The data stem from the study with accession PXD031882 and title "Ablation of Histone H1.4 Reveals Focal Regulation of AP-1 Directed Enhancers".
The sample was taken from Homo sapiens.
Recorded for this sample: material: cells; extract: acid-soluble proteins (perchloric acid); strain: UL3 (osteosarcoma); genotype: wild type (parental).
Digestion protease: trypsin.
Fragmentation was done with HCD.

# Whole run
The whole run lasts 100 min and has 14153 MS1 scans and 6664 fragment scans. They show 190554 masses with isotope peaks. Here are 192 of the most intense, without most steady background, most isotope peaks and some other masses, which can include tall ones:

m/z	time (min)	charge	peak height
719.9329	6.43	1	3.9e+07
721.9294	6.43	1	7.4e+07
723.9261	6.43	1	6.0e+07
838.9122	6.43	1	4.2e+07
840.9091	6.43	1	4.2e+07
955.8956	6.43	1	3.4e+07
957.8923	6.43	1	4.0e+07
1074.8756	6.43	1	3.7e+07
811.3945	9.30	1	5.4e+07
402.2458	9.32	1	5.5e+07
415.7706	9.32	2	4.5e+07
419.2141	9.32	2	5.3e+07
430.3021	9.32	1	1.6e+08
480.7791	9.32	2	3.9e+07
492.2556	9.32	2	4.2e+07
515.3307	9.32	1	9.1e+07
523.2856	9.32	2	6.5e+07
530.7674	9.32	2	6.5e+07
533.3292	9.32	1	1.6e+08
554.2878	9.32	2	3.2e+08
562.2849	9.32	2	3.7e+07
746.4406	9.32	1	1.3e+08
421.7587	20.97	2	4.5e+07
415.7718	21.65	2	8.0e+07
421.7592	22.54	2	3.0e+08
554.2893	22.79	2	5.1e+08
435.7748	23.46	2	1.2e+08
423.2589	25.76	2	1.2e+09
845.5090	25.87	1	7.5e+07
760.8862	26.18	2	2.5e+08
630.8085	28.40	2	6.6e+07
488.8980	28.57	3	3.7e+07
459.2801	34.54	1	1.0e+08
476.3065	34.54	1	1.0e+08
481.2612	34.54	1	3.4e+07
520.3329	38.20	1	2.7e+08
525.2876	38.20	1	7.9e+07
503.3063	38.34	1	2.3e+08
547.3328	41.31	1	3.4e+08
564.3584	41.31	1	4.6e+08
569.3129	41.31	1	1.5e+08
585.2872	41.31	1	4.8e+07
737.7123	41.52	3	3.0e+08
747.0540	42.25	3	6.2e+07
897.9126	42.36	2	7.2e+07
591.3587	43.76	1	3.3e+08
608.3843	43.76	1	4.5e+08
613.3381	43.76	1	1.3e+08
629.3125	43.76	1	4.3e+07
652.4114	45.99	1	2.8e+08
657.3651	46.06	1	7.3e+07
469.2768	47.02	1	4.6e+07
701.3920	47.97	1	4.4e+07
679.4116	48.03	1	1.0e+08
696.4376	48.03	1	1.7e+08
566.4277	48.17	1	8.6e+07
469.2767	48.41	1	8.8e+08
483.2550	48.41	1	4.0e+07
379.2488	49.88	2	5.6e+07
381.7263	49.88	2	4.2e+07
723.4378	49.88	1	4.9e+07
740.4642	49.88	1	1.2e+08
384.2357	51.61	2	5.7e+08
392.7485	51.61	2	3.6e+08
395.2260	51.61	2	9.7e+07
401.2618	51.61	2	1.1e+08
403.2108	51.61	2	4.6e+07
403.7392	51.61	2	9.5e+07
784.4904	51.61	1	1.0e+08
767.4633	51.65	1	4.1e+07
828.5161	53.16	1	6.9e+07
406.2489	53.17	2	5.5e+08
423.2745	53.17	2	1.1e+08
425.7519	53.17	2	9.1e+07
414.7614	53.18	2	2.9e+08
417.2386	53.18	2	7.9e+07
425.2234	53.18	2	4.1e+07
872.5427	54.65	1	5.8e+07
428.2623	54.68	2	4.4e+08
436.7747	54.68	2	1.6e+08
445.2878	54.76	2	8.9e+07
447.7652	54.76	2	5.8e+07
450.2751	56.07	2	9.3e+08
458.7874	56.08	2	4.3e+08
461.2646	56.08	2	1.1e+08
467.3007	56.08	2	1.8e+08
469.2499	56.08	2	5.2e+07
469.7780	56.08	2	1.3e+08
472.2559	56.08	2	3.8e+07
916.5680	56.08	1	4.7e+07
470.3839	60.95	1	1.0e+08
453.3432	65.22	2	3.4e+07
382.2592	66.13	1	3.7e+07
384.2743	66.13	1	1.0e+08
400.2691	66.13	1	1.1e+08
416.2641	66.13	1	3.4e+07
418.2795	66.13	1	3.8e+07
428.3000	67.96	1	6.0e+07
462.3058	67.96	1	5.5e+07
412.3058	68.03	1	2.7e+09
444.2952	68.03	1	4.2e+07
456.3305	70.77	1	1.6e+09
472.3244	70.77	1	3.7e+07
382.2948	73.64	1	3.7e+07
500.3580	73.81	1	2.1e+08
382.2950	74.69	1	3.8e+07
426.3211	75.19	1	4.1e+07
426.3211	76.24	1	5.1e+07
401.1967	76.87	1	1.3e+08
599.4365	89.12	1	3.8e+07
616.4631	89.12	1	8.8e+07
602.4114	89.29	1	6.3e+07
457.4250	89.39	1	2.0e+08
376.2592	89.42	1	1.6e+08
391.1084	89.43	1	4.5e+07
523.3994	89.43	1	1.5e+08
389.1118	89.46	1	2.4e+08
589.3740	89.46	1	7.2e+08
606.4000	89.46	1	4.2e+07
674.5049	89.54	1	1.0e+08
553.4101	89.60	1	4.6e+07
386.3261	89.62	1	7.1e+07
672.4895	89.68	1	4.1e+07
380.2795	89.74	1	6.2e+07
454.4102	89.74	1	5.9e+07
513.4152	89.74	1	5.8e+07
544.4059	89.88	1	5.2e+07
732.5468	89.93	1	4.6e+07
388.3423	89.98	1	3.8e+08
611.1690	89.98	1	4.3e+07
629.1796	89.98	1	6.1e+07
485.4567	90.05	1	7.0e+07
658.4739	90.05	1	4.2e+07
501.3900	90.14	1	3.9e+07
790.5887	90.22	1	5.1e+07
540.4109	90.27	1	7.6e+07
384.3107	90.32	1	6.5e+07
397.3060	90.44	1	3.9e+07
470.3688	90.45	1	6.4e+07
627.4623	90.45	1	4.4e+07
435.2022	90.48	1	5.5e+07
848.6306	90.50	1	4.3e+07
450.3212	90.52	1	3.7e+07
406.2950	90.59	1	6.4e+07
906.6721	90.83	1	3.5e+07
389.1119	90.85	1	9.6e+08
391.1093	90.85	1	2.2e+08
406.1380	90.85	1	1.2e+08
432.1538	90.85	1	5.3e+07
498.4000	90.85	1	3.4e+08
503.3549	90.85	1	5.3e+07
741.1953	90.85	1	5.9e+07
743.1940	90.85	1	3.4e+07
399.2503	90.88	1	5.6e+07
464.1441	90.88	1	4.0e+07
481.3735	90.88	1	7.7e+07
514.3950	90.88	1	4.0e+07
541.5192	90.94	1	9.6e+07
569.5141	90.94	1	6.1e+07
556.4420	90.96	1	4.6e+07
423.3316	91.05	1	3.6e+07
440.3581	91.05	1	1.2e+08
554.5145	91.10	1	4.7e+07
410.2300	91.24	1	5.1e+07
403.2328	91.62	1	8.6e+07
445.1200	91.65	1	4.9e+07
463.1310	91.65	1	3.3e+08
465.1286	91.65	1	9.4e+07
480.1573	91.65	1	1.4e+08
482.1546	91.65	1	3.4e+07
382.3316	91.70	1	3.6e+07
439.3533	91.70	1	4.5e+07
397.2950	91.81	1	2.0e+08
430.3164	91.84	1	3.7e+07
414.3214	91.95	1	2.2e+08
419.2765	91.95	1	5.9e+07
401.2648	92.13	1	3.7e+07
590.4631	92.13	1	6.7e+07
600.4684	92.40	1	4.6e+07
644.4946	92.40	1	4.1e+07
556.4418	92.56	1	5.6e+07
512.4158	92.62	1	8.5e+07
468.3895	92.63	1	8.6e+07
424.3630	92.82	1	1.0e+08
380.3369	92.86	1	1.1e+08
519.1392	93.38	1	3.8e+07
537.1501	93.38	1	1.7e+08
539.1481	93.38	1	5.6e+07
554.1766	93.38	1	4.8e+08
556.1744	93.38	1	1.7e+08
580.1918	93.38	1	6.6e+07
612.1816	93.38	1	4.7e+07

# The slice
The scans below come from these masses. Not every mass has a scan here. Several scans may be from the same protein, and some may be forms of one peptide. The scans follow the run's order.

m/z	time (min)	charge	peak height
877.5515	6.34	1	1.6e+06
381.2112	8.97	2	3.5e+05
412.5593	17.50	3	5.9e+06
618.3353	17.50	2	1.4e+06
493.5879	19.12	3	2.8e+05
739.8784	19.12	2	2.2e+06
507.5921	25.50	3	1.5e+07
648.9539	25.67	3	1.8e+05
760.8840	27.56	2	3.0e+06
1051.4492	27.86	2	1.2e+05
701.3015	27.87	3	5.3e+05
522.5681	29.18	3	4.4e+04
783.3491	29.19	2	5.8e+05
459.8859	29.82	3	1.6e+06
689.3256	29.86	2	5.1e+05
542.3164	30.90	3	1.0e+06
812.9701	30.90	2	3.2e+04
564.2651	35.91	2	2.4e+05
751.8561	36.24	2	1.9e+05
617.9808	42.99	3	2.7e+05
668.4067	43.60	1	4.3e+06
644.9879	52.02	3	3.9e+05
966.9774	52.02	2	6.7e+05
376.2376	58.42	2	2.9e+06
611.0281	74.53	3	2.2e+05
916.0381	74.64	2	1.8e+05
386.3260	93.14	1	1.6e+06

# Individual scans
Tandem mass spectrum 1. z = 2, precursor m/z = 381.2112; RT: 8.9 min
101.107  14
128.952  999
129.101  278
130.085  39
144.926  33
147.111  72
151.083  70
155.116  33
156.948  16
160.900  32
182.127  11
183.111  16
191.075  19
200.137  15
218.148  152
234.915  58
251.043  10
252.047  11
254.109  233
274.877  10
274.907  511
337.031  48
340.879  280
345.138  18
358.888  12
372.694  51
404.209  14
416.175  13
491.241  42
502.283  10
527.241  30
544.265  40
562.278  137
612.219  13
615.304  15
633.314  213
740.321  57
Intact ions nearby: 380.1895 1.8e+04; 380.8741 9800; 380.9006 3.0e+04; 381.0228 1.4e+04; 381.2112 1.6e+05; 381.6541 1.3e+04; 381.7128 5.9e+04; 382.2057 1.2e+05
Match: KAASGEAK
Confidence: 99%
Matched peaks:
mz,ion
101.107,a(1)
129.101,y(1)-H2O
130.085,y(1)-NH3
147.111,y(1)
182.127,b(2)-H2O
183.111,b(2)-NH3
200.137,b(2)
218.148,y(2)
345.138,int. ASGE
372.694,p-NH3++
404.209,y(4)
491.241,y(5)
527.241,b(6)-NH3
544.265,b(6)
562.278,y(6)
615.304,b(7)
633.314,y(7)

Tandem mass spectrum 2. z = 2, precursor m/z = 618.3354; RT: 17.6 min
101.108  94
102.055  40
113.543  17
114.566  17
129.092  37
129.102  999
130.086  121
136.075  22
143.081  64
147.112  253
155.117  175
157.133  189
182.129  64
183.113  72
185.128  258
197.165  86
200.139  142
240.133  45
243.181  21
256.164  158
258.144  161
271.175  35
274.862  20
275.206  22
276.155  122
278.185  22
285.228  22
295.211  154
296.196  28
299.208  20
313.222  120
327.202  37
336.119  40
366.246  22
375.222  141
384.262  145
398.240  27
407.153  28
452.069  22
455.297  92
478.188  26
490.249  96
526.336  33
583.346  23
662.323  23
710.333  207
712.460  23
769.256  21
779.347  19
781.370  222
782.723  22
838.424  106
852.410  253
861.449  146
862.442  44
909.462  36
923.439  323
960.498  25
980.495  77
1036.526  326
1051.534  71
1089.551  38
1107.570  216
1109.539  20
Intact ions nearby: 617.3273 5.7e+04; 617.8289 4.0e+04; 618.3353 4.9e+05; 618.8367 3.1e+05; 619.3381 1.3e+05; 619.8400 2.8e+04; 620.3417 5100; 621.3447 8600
Match: KALAAAGYDVEK
Confidence: 99%
Matched peaks:
mz,ion
101.108,a(1)
102.055,imm E
129.102,y(1)-H2O
130.086,y(1)-NH3
136.075,imm Y
143.081,int. AA
147.112,y(1)
157.133,int. AL-CO
182.129,b(2)-H2O
183.113,b(2)-NH3
185.128,int. AL
200.139,b(2)
256.164,int. ALA
258.144,y(2)-H2O
276.155,y(2)
285.228,a(3)
295.211,b(3)-H2O
296.196,b(3)-NH3
313.222,b(3)
327.202,int. ALAA
336.119,int. GYD
366.246,b(4)-H2O
375.222,y(3)
384.262,b(4)
407.153,int. AGYD
455.297,b(5)
490.249,y(4)
526.336,b(6)
583.346,b(7)
710.333,y(6)
781.370,y(7)
852.410,y(8)
861.449,b(9)
923.439,y(9)
1036.526,y(10)
1089.551,b(11)
1107.570,y(11)

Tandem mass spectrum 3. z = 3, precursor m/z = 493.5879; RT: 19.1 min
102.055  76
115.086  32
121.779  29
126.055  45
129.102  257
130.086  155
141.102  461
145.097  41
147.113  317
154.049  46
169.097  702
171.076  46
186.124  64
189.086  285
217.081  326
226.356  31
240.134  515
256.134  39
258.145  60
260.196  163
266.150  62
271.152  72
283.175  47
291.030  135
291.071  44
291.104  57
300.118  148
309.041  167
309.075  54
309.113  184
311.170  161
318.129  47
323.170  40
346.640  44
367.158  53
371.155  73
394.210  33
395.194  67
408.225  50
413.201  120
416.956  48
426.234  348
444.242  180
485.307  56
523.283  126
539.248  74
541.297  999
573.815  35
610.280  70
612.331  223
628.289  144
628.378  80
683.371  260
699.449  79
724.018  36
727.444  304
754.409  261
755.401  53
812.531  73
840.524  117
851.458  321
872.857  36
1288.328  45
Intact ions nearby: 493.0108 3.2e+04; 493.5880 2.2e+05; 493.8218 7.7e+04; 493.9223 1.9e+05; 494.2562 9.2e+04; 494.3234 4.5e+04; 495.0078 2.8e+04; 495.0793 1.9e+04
Match: SETAPAAPAAAPPAEK
Confidence: 99%
Matched peaks:
mz,ion
102.055,imm E
129.102,y(1)-H2O
130.086,y(1)-NH3
141.102,int. AP-CO
147.113,y(1)
169.097,int. AP
189.086,a(2)
217.081,b(2)
240.134,int. APA
258.145,y(2)-H2O
266.150,int. APP
271.152,y(5)++
300.118,b(3)-H2O
311.170,int. APAA
318.129,b(3)
371.155,b(4)-H2O
395.194,int. PPAE
408.225,int. PAAPA
426.234,y(9)++
444.242,y(4)
523.283,y(5)-H2O
539.248,b(6)-H2O
541.297,y(5)
610.280,b(7)-H2O
612.331,y(6)
628.289,b(7)
683.371,y(7)
754.409,y(8)
851.458,y(9)

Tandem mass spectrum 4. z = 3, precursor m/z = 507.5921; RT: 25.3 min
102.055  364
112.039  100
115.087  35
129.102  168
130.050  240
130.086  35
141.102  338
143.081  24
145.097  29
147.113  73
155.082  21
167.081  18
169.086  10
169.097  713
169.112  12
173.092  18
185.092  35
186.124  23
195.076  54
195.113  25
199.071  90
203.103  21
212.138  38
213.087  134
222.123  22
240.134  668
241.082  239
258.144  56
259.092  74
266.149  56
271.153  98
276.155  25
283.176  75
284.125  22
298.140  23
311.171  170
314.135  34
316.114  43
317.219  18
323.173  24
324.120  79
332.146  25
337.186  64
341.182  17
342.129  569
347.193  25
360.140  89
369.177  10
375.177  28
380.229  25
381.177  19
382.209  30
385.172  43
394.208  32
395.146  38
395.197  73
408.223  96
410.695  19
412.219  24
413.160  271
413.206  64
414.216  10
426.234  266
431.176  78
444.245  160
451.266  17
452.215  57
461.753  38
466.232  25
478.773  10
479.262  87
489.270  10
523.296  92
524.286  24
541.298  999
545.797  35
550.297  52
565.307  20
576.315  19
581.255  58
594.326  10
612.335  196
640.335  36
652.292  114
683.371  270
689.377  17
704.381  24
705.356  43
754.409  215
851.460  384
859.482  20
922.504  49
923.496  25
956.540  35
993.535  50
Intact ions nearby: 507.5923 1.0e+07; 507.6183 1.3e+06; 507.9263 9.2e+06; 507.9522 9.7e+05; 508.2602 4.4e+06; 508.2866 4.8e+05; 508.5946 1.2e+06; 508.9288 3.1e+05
Relative to scan 3, this peptide measures about 42.01 Da heavier. The peaks in common include that scan's y(4), y(5), y(5)++, y(6), y(7), y(8), y(9) and y(9)++. Shifted by that mass: scan 3's b(2) to 259.092, b(3) to 360.140.
Match: [Acetyl]-SETAPAAPAAAPPAEK
Confidence: 99%
Matched peaks:
mz,ion
102.055,a(1)
115.087,int. AA-CO
129.102,y(1)-H2O
130.050,b(1)
130.086,y(1)-NH3
141.102,int. AP-CO
143.081,int. AA
145.097,int. TA-CO
147.113,y(1)
155.082,int. TA-H2O
169.097,int. AP
173.092,int. TA
195.113,int. PP
240.134,int. APA
241.082,b(2)-H2O
258.144,y(2)-H2O
259.092,b(2)
266.149,int. APP
271.153,y(5)++
276.155,y(2)
298.140,int. PAE
311.171,int. APAA
332.146,a(3)
337.186,int. PAAP
341.182,int. TAPA
342.129,b(3)-H2O
347.193,y(3)
360.140,b(3)
408.223,int. PAAPA
426.234,y(9)++
431.176,b(4)
444.245,y(4)
461.753,y(10)++
479.262,int. PAAPAA
541.298,y(5)
545.797,y(12)++
581.255,b(6)-H2O
594.326,y(6)-H2O
612.335,y(6)
652.292,b(7)-H2O
683.371,y(7)
754.409,y(8)
851.460,y(9)
922.504,y(10)
993.535,y(11)

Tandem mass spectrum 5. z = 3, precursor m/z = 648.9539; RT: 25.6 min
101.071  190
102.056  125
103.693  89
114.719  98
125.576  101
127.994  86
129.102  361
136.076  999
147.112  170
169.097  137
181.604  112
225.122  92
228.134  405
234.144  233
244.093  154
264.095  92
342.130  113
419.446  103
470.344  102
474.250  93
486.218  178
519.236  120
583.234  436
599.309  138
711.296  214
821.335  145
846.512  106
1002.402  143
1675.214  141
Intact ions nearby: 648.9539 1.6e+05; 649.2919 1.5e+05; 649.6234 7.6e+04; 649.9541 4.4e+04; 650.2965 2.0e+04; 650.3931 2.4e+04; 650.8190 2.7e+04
Match: INEELESQYQQSM[Oxidation]DSK
Confidence: 99%
Matched peaks:
mz,ion
101.071,imm Q
102.056,imm E
129.102,y(1)-H2O
136.076,imm Y
147.112,y(1)
228.134,b(2)
234.144,y(2)
244.093,int. NE
486.218,b(4)
519.236,y(5)-CH4SO
583.234,y(5)
711.296,y(6)

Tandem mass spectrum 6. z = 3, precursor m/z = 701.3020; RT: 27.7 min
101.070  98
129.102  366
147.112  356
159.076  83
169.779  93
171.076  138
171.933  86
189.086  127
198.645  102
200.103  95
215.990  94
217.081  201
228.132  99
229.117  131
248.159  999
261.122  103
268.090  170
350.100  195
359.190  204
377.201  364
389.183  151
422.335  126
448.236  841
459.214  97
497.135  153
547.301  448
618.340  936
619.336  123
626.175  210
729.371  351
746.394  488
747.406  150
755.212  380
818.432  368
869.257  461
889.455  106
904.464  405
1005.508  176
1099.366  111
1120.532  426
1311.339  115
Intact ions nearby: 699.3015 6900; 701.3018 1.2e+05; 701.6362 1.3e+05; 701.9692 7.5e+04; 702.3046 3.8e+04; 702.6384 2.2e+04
Match: SDM[Oxidation]M[Oxidation]EENIDTSAQAVAETK
Confidence: 99%
Matched peaks:
mz,ion
101.070,imm Q
129.102,y(1)-H2O
147.112,y(1)
159.076,int. SA
171.076,int. TS-H2O
189.086,int. TS
200.103,int. AQ
217.081,int. DT
228.132,int. NI
229.117,int. ID
248.159,y(2)
350.100,b(3)
359.190,y(3)-H2O
377.201,y(3)
448.236,y(4)
497.135,b(4)
547.301,y(5)
618.340,y(6)
626.175,b(5)
729.371,y(7)-NH3
746.394,y(7)
755.212,b(6)
869.257,b(7)
904.464,y(9)
1005.508,y(10)
1120.532,y(11)

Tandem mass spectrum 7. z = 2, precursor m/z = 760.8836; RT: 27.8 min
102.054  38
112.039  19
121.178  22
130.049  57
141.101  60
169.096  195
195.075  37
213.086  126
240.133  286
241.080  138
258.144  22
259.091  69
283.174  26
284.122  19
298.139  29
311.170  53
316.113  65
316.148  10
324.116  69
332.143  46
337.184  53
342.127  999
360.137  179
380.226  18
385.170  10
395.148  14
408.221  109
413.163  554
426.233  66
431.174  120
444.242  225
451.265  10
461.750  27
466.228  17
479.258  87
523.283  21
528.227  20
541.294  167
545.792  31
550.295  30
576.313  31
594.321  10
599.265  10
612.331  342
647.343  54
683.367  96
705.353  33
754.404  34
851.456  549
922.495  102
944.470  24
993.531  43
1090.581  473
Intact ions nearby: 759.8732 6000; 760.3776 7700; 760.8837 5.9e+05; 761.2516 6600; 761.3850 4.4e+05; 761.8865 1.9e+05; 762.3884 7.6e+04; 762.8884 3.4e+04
The same neutral mass as scan 4, at another charge, but 2 min later. The peaks in common include that scan's y(7), y(8), y(9), y(9)++, y(10), y(10)++, y(11) and y(12)++.
Match: [Acetyl]-SETAPAAPAAAPPAEK
Confidence: 99%
Matched peaks:
mz,ion
102.054,a(1)
130.049,b(1)
141.101,int. AP-CO
169.096,int. AP
240.133,int. APA
241.080,b(2)-H2O
258.144,y(2)-H2O
259.091,b(2)
298.139,int. PAE
311.170,int. APAA
332.143,a(3)
337.184,int. PAAP
342.127,b(3)-H2O
360.137,b(3)
408.221,int. PAAPA
413.163,b(4)-H2O
426.233,y(9)++
431.174,b(4)
444.242,y(4)
461.750,y(10)++
479.258,int. PAAPAA
523.283,y(5)-H2O
528.227,b(5)
541.294,y(5)
545.792,y(12)++
594.321,y(6)-H2O
599.265,b(6)
612.331,y(6)
683.367,y(7)
754.404,y(8)
851.456,y(9)
922.495,y(10)
993.531,y(11)
1090.581,y(12)

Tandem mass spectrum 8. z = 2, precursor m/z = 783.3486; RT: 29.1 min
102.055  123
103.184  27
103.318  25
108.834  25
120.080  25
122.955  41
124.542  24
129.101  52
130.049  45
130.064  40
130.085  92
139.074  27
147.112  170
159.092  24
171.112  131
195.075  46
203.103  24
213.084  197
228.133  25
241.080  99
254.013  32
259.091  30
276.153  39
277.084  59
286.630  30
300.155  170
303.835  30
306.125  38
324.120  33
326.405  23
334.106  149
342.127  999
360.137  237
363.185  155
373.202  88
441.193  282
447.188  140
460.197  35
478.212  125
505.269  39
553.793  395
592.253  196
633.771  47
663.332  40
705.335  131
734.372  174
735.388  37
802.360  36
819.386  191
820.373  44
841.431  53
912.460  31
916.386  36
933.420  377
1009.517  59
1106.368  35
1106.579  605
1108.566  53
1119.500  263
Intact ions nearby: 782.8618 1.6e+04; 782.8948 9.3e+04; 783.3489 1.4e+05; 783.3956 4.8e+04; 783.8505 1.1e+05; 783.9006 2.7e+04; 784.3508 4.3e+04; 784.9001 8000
Match: LGEM[Oxidation]WNNLNDSEK
Confidence: 99%
Matched peaks:
mz,ion
102.055,imm E
129.101,y(1)-H2O
130.085,y(1)-NH3
147.112,y(1)
159.092,imm W
171.112,b(2)
276.153,y(2)
300.155,b(3)
334.106,int. GEM[Oxidation]
363.185,y(3)
447.188,b(4)
460.197,y(4)-H2O
478.212,y(4)
592.253,y(5)
633.771,y(10)++
705.335,y(6)
802.360,y(7)-NH3
819.386,y(7)
933.420,y(8)
1119.500,y(9)

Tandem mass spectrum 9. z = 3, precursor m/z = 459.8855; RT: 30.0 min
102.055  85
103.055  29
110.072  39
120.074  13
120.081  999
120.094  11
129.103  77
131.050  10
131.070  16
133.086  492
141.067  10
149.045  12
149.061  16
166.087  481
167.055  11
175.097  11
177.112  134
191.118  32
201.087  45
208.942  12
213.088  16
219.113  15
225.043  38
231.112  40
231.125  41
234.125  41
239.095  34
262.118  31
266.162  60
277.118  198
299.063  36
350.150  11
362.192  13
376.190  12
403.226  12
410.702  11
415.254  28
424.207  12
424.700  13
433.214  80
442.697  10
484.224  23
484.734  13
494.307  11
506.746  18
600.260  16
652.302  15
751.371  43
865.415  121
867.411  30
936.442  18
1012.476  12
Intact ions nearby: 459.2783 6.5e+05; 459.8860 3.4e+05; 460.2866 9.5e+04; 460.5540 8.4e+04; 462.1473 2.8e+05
Match: KHPDSSVNFAEF
Confidence: 99%
Matched peaks:
mz,ion
102.055,imm E
110.072,imm H
120.081,imm F
166.087,y(1)
191.118,int. FA-CO
201.087,int. AE
213.088,int. PD
219.113,int. FA
231.112,b(4)-NH3++
234.125,int. NF-CO
262.118,int. NF
266.162,b(2)
277.118,y(2)-H2O
376.190,b(7)++
424.207,b(8)-H2O++
424.700,b(8)-NH3++
433.214,b(8)++
506.746,b(9)++
600.260,int. PDSSVN
652.302,b(6)
751.371,b(7)
865.415,b(8)
1012.476,b(9)

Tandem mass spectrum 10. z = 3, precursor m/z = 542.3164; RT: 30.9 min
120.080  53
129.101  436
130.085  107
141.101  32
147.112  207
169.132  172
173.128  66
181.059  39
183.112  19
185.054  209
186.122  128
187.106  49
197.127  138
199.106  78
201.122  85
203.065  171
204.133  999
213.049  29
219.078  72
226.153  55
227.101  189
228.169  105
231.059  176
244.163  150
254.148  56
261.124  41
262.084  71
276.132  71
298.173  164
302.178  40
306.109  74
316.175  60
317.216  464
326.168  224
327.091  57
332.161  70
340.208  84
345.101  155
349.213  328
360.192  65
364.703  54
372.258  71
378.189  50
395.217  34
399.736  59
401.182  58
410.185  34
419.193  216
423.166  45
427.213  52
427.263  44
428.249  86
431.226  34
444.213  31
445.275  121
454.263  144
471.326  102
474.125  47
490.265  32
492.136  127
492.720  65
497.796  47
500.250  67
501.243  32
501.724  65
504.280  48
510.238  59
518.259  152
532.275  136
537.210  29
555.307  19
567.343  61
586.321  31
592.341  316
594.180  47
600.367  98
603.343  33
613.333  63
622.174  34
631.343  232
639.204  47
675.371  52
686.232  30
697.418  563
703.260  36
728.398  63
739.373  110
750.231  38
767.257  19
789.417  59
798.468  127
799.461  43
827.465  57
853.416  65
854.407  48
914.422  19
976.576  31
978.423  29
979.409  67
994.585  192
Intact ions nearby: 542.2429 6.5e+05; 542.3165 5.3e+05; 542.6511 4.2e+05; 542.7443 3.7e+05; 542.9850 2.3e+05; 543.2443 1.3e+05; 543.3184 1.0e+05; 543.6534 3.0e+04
Match: LSAM[Oxidation]LVPVTPEVKPK
Confidence: 99%
Matched peaks:
mz,ion
129.101,y(1)-H2O
130.085,y(1)-NH3
147.112,y(1)
173.128,a(2)
183.112,b(2)-H2O
201.122,b(2)
226.153,y(2)-H2O
244.163,y(2)
254.148,b(3)-H2O
298.173,int. PVT
306.109,int. SAM[Oxidation]
326.168,int. PEV
332.161,int. AM[Oxidation]L
340.208,y(6)-H2O++
349.213,y(6)++
360.192,int. M[Oxidation]LV
372.258,y(3)
399.736,y(7)++
401.182,b(4)-H2O
419.193,b(4)
427.213,int. VTPE
431.226,int. AM[Oxidation]LV
454.263,int. PEVK
471.326,y(4)
497.796,y(9)++
504.280,a(5)
532.275,b(5)
567.343,b(6)-CH4SO
600.367,y(5)
613.333,b(6)-H2O
631.343,b(6)
697.418,y(6)
728.398,b(7)
798.468,y(7)
827.465,b(8)
976.576,y(9)-H2O
994.585,y(9)

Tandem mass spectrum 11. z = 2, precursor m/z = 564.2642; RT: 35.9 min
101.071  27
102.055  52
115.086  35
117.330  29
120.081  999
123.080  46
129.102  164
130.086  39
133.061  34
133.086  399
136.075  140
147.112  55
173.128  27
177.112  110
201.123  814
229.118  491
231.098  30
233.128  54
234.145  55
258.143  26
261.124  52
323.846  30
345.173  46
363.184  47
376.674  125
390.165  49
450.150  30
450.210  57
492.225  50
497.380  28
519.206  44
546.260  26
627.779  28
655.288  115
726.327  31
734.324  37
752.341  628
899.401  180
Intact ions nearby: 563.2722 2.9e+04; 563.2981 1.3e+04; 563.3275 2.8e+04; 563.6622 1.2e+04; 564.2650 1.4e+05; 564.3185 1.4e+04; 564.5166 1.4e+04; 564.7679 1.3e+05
Match: DLFPYEESK
Confidence: 99%
Matched peaks:
mz,ion
102.055,imm E
120.081,imm F
129.102,y(1)-H2O
130.086,y(1)-NH3
136.075,imm Y
147.112,y(1)
201.123,a(2)
229.118,b(2)
233.128,int. PY-CO
234.145,y(2)
261.124,int. PY
345.173,y(3)-H2O
363.184,y(3)
376.674,y(6)++
390.165,int. PYE
450.210,y(7)++
492.225,y(4)
519.206,int. PYEE
655.288,y(5)
734.324,y(6)-H2O
752.341,y(6)
899.401,y(7)

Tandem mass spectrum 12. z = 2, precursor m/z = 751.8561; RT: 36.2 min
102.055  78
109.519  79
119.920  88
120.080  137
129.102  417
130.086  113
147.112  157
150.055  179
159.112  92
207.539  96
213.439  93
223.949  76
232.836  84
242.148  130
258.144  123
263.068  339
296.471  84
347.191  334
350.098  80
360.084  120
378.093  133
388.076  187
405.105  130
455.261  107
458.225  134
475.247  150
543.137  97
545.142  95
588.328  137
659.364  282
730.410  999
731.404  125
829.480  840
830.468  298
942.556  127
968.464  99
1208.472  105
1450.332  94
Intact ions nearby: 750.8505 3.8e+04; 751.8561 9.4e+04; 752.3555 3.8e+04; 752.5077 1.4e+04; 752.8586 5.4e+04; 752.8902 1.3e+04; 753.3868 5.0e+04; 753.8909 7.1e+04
Match: none found

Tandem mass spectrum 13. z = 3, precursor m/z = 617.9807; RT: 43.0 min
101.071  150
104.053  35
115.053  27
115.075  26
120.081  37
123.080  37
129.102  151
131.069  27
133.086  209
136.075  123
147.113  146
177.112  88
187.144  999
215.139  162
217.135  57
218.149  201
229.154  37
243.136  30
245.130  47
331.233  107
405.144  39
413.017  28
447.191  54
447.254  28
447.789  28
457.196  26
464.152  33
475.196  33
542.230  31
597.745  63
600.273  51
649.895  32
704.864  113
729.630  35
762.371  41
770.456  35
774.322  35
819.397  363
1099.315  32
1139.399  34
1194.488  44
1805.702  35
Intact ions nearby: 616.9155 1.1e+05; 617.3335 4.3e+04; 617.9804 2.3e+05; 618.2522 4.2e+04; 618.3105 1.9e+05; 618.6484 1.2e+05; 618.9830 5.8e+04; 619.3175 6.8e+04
Match: TLNDMRQEYEQLIAK
Confidence: 90%
Matched peaks:
mz,ion
101.071,imm Q
104.053,imm M
129.102,y(1)-H2O
136.075,imm Y
147.113,y(1)
187.144,a(2)
215.139,b(2)
218.149,y(2)
331.233,y(3)
704.864,y(11)++
762.371,y(12)++
819.397,y(13)++

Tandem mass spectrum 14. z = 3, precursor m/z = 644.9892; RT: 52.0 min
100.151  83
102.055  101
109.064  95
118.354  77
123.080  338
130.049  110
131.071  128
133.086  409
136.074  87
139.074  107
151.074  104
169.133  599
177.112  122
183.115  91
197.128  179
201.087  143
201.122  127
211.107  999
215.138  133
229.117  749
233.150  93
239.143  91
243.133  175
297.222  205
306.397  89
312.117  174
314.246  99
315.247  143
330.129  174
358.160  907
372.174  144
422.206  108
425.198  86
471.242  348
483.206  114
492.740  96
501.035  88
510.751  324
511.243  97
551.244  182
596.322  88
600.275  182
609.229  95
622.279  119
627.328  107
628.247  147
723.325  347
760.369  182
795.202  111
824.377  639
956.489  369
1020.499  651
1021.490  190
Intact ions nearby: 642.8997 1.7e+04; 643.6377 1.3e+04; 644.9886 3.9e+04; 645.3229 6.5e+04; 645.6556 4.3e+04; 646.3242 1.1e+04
Match: [Acetyl]-SVELEEALPVTTAEGM[Oxidation]AK
Confidence: 99%
Matched peaks:
mz,ion
102.055,a(1)
130.049,b(1)
169.133,int. PV-CO
197.128,int. PV
201.087,int. EA
201.122,a(2)
211.107,b(2)-H2O
215.138,int. EL-CO
229.117,b(2)
243.133,int. EL
312.117,int. EEA-H2O
330.129,int. EEA
358.160,b(3)
372.174,int. ELE
422.206,y(4)
471.242,b(4)
510.751,y(10)++
551.244,y(5)
600.275,b(5)
622.279,y(6)
723.325,y(7)
824.377,y(8)
1020.499,y(10)

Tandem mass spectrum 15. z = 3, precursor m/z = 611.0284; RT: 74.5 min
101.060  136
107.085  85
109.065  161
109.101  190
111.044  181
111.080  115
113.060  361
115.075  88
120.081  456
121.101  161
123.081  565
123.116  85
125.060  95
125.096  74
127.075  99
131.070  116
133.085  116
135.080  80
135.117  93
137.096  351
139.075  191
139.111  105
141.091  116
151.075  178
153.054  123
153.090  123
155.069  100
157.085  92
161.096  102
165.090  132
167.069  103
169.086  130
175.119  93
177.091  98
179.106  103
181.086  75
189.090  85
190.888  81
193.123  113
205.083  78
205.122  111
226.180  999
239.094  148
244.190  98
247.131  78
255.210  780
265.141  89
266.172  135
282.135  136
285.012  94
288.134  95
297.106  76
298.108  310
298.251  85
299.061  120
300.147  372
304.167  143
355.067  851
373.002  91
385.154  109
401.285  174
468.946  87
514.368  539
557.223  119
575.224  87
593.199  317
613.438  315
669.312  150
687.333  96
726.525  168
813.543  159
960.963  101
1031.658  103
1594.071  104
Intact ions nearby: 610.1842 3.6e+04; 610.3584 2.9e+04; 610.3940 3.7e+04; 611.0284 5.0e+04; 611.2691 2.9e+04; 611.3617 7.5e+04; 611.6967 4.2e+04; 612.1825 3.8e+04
Match: ETTNQLLAFSLVLLLR
Confidence: 99%
Matched peaks:
mz,ion
120.081,imm F
175.119,y(1)
401.285,y(3)
514.368,y(4)
557.223,b(5)-NH3
613.438,y(5)
669.312,b(6)-H2O
687.333,b(6)
726.525,y(6)
813.543,y(7)
1031.658,y(9)

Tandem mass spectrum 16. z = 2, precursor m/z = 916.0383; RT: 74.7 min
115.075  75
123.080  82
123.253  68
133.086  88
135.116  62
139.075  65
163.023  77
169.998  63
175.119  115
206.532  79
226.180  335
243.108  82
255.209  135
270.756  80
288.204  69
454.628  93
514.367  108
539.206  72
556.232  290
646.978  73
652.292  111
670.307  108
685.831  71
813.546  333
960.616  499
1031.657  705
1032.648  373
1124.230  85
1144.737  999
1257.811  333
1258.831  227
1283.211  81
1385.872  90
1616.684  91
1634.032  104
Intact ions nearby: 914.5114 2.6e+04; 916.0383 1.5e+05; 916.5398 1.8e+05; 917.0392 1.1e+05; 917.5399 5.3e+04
Same neutral mass as scan 15, in a different charge state and at about the same time. Shared peaks include that scan's y(1), y(4), y(7) and y(9).
Match: ETTNQLLAFSLVLLLR
Confidence: 99%
Matched peaks:
mz,ion
175.119,y(1)
243.108,int. NQ
288.204,y(2)
514.367,y(4)
556.232,b(5)-H2O
670.307,b(6)-NH3
813.546,y(7)
960.616,y(8)
1031.657,y(9)
1144.737,y(10)
1257.811,y(11)
1385.872,y(12)

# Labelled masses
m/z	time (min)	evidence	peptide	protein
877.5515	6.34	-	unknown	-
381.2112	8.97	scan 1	KAASGEAK	H1-4 (or a close relative)
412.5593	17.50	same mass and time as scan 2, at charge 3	KALAAAGYDVEK	H1-4 (or a close relative)
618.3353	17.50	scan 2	KALAAAGYDVEK	H1-4 (or a close relative)
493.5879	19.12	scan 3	SETAPAAPAAAPPAEK	H1-2
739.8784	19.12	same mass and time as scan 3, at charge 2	SETAPAAPAAAPPAEK	H1-2
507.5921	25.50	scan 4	[Acetyl]-SETAPAAPAAAPPAEK	H1-2
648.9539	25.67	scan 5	INEELESQYQQSM[Oxidation]DSK	SMAP
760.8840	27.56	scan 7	[Acetyl]-SETAPAAPAAAPPAEK	H1-2
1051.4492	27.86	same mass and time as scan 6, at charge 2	SDM[Oxidation]M[Oxidation]EENIDTSAQAVAETK	HMGN5
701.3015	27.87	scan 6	SDM[Oxidation]M[Oxidation]EENIDTSAQAVAETK	HMGN5
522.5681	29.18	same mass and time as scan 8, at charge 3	LGEM[Oxidation]WNNLNDSEK	HMGB3
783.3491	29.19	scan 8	LGEM[Oxidation]WNNLNDSEK	HMGB3
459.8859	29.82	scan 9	KHPDSSVNFAEF	HMGB2
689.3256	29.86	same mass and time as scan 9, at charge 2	KHPDSSVNFAEF	HMGB2
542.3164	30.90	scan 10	LSAM[Oxidation]LVPVTPEVKPK	HMGN5
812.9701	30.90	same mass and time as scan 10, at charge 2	LSAM[Oxidation]LVPVTPEVKPK	HMGN5
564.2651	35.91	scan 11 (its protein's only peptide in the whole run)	DLFPYEESK	HDGF (rests on one peptide)
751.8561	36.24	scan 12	unknown	-
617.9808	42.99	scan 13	TLNDMRQEYEQLIAK	KRT9 (or a close relative), a contaminant
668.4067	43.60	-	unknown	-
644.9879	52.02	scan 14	[Acetyl]-SVELEEALPVTTAEGM[Oxidation]AK	H1-10
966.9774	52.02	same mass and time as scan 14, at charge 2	[Acetyl]-SVELEEALPVTTAEGM[Oxidation]AK	H1-10
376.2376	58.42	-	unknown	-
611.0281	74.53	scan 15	ETTNQLLAFSLVLLLR	ERMARD
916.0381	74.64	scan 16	ETTNQLLAFSLVLLLR	ERMARD
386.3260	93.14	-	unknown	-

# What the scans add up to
- Scans 1 and 2: 2 peptides of Histone H1.4 (H1-4, P10412). These scans cover residues 64-75 and 110-117 of its 219 residues. Each could also come from a close relative.
- Scans 6 and 10: 2 peptides of High mobility group nucleosome-binding domain-containing protein 5 (HMGN5, P82970). These scans cover residues 23-37 and 49-67 of its 282 residues.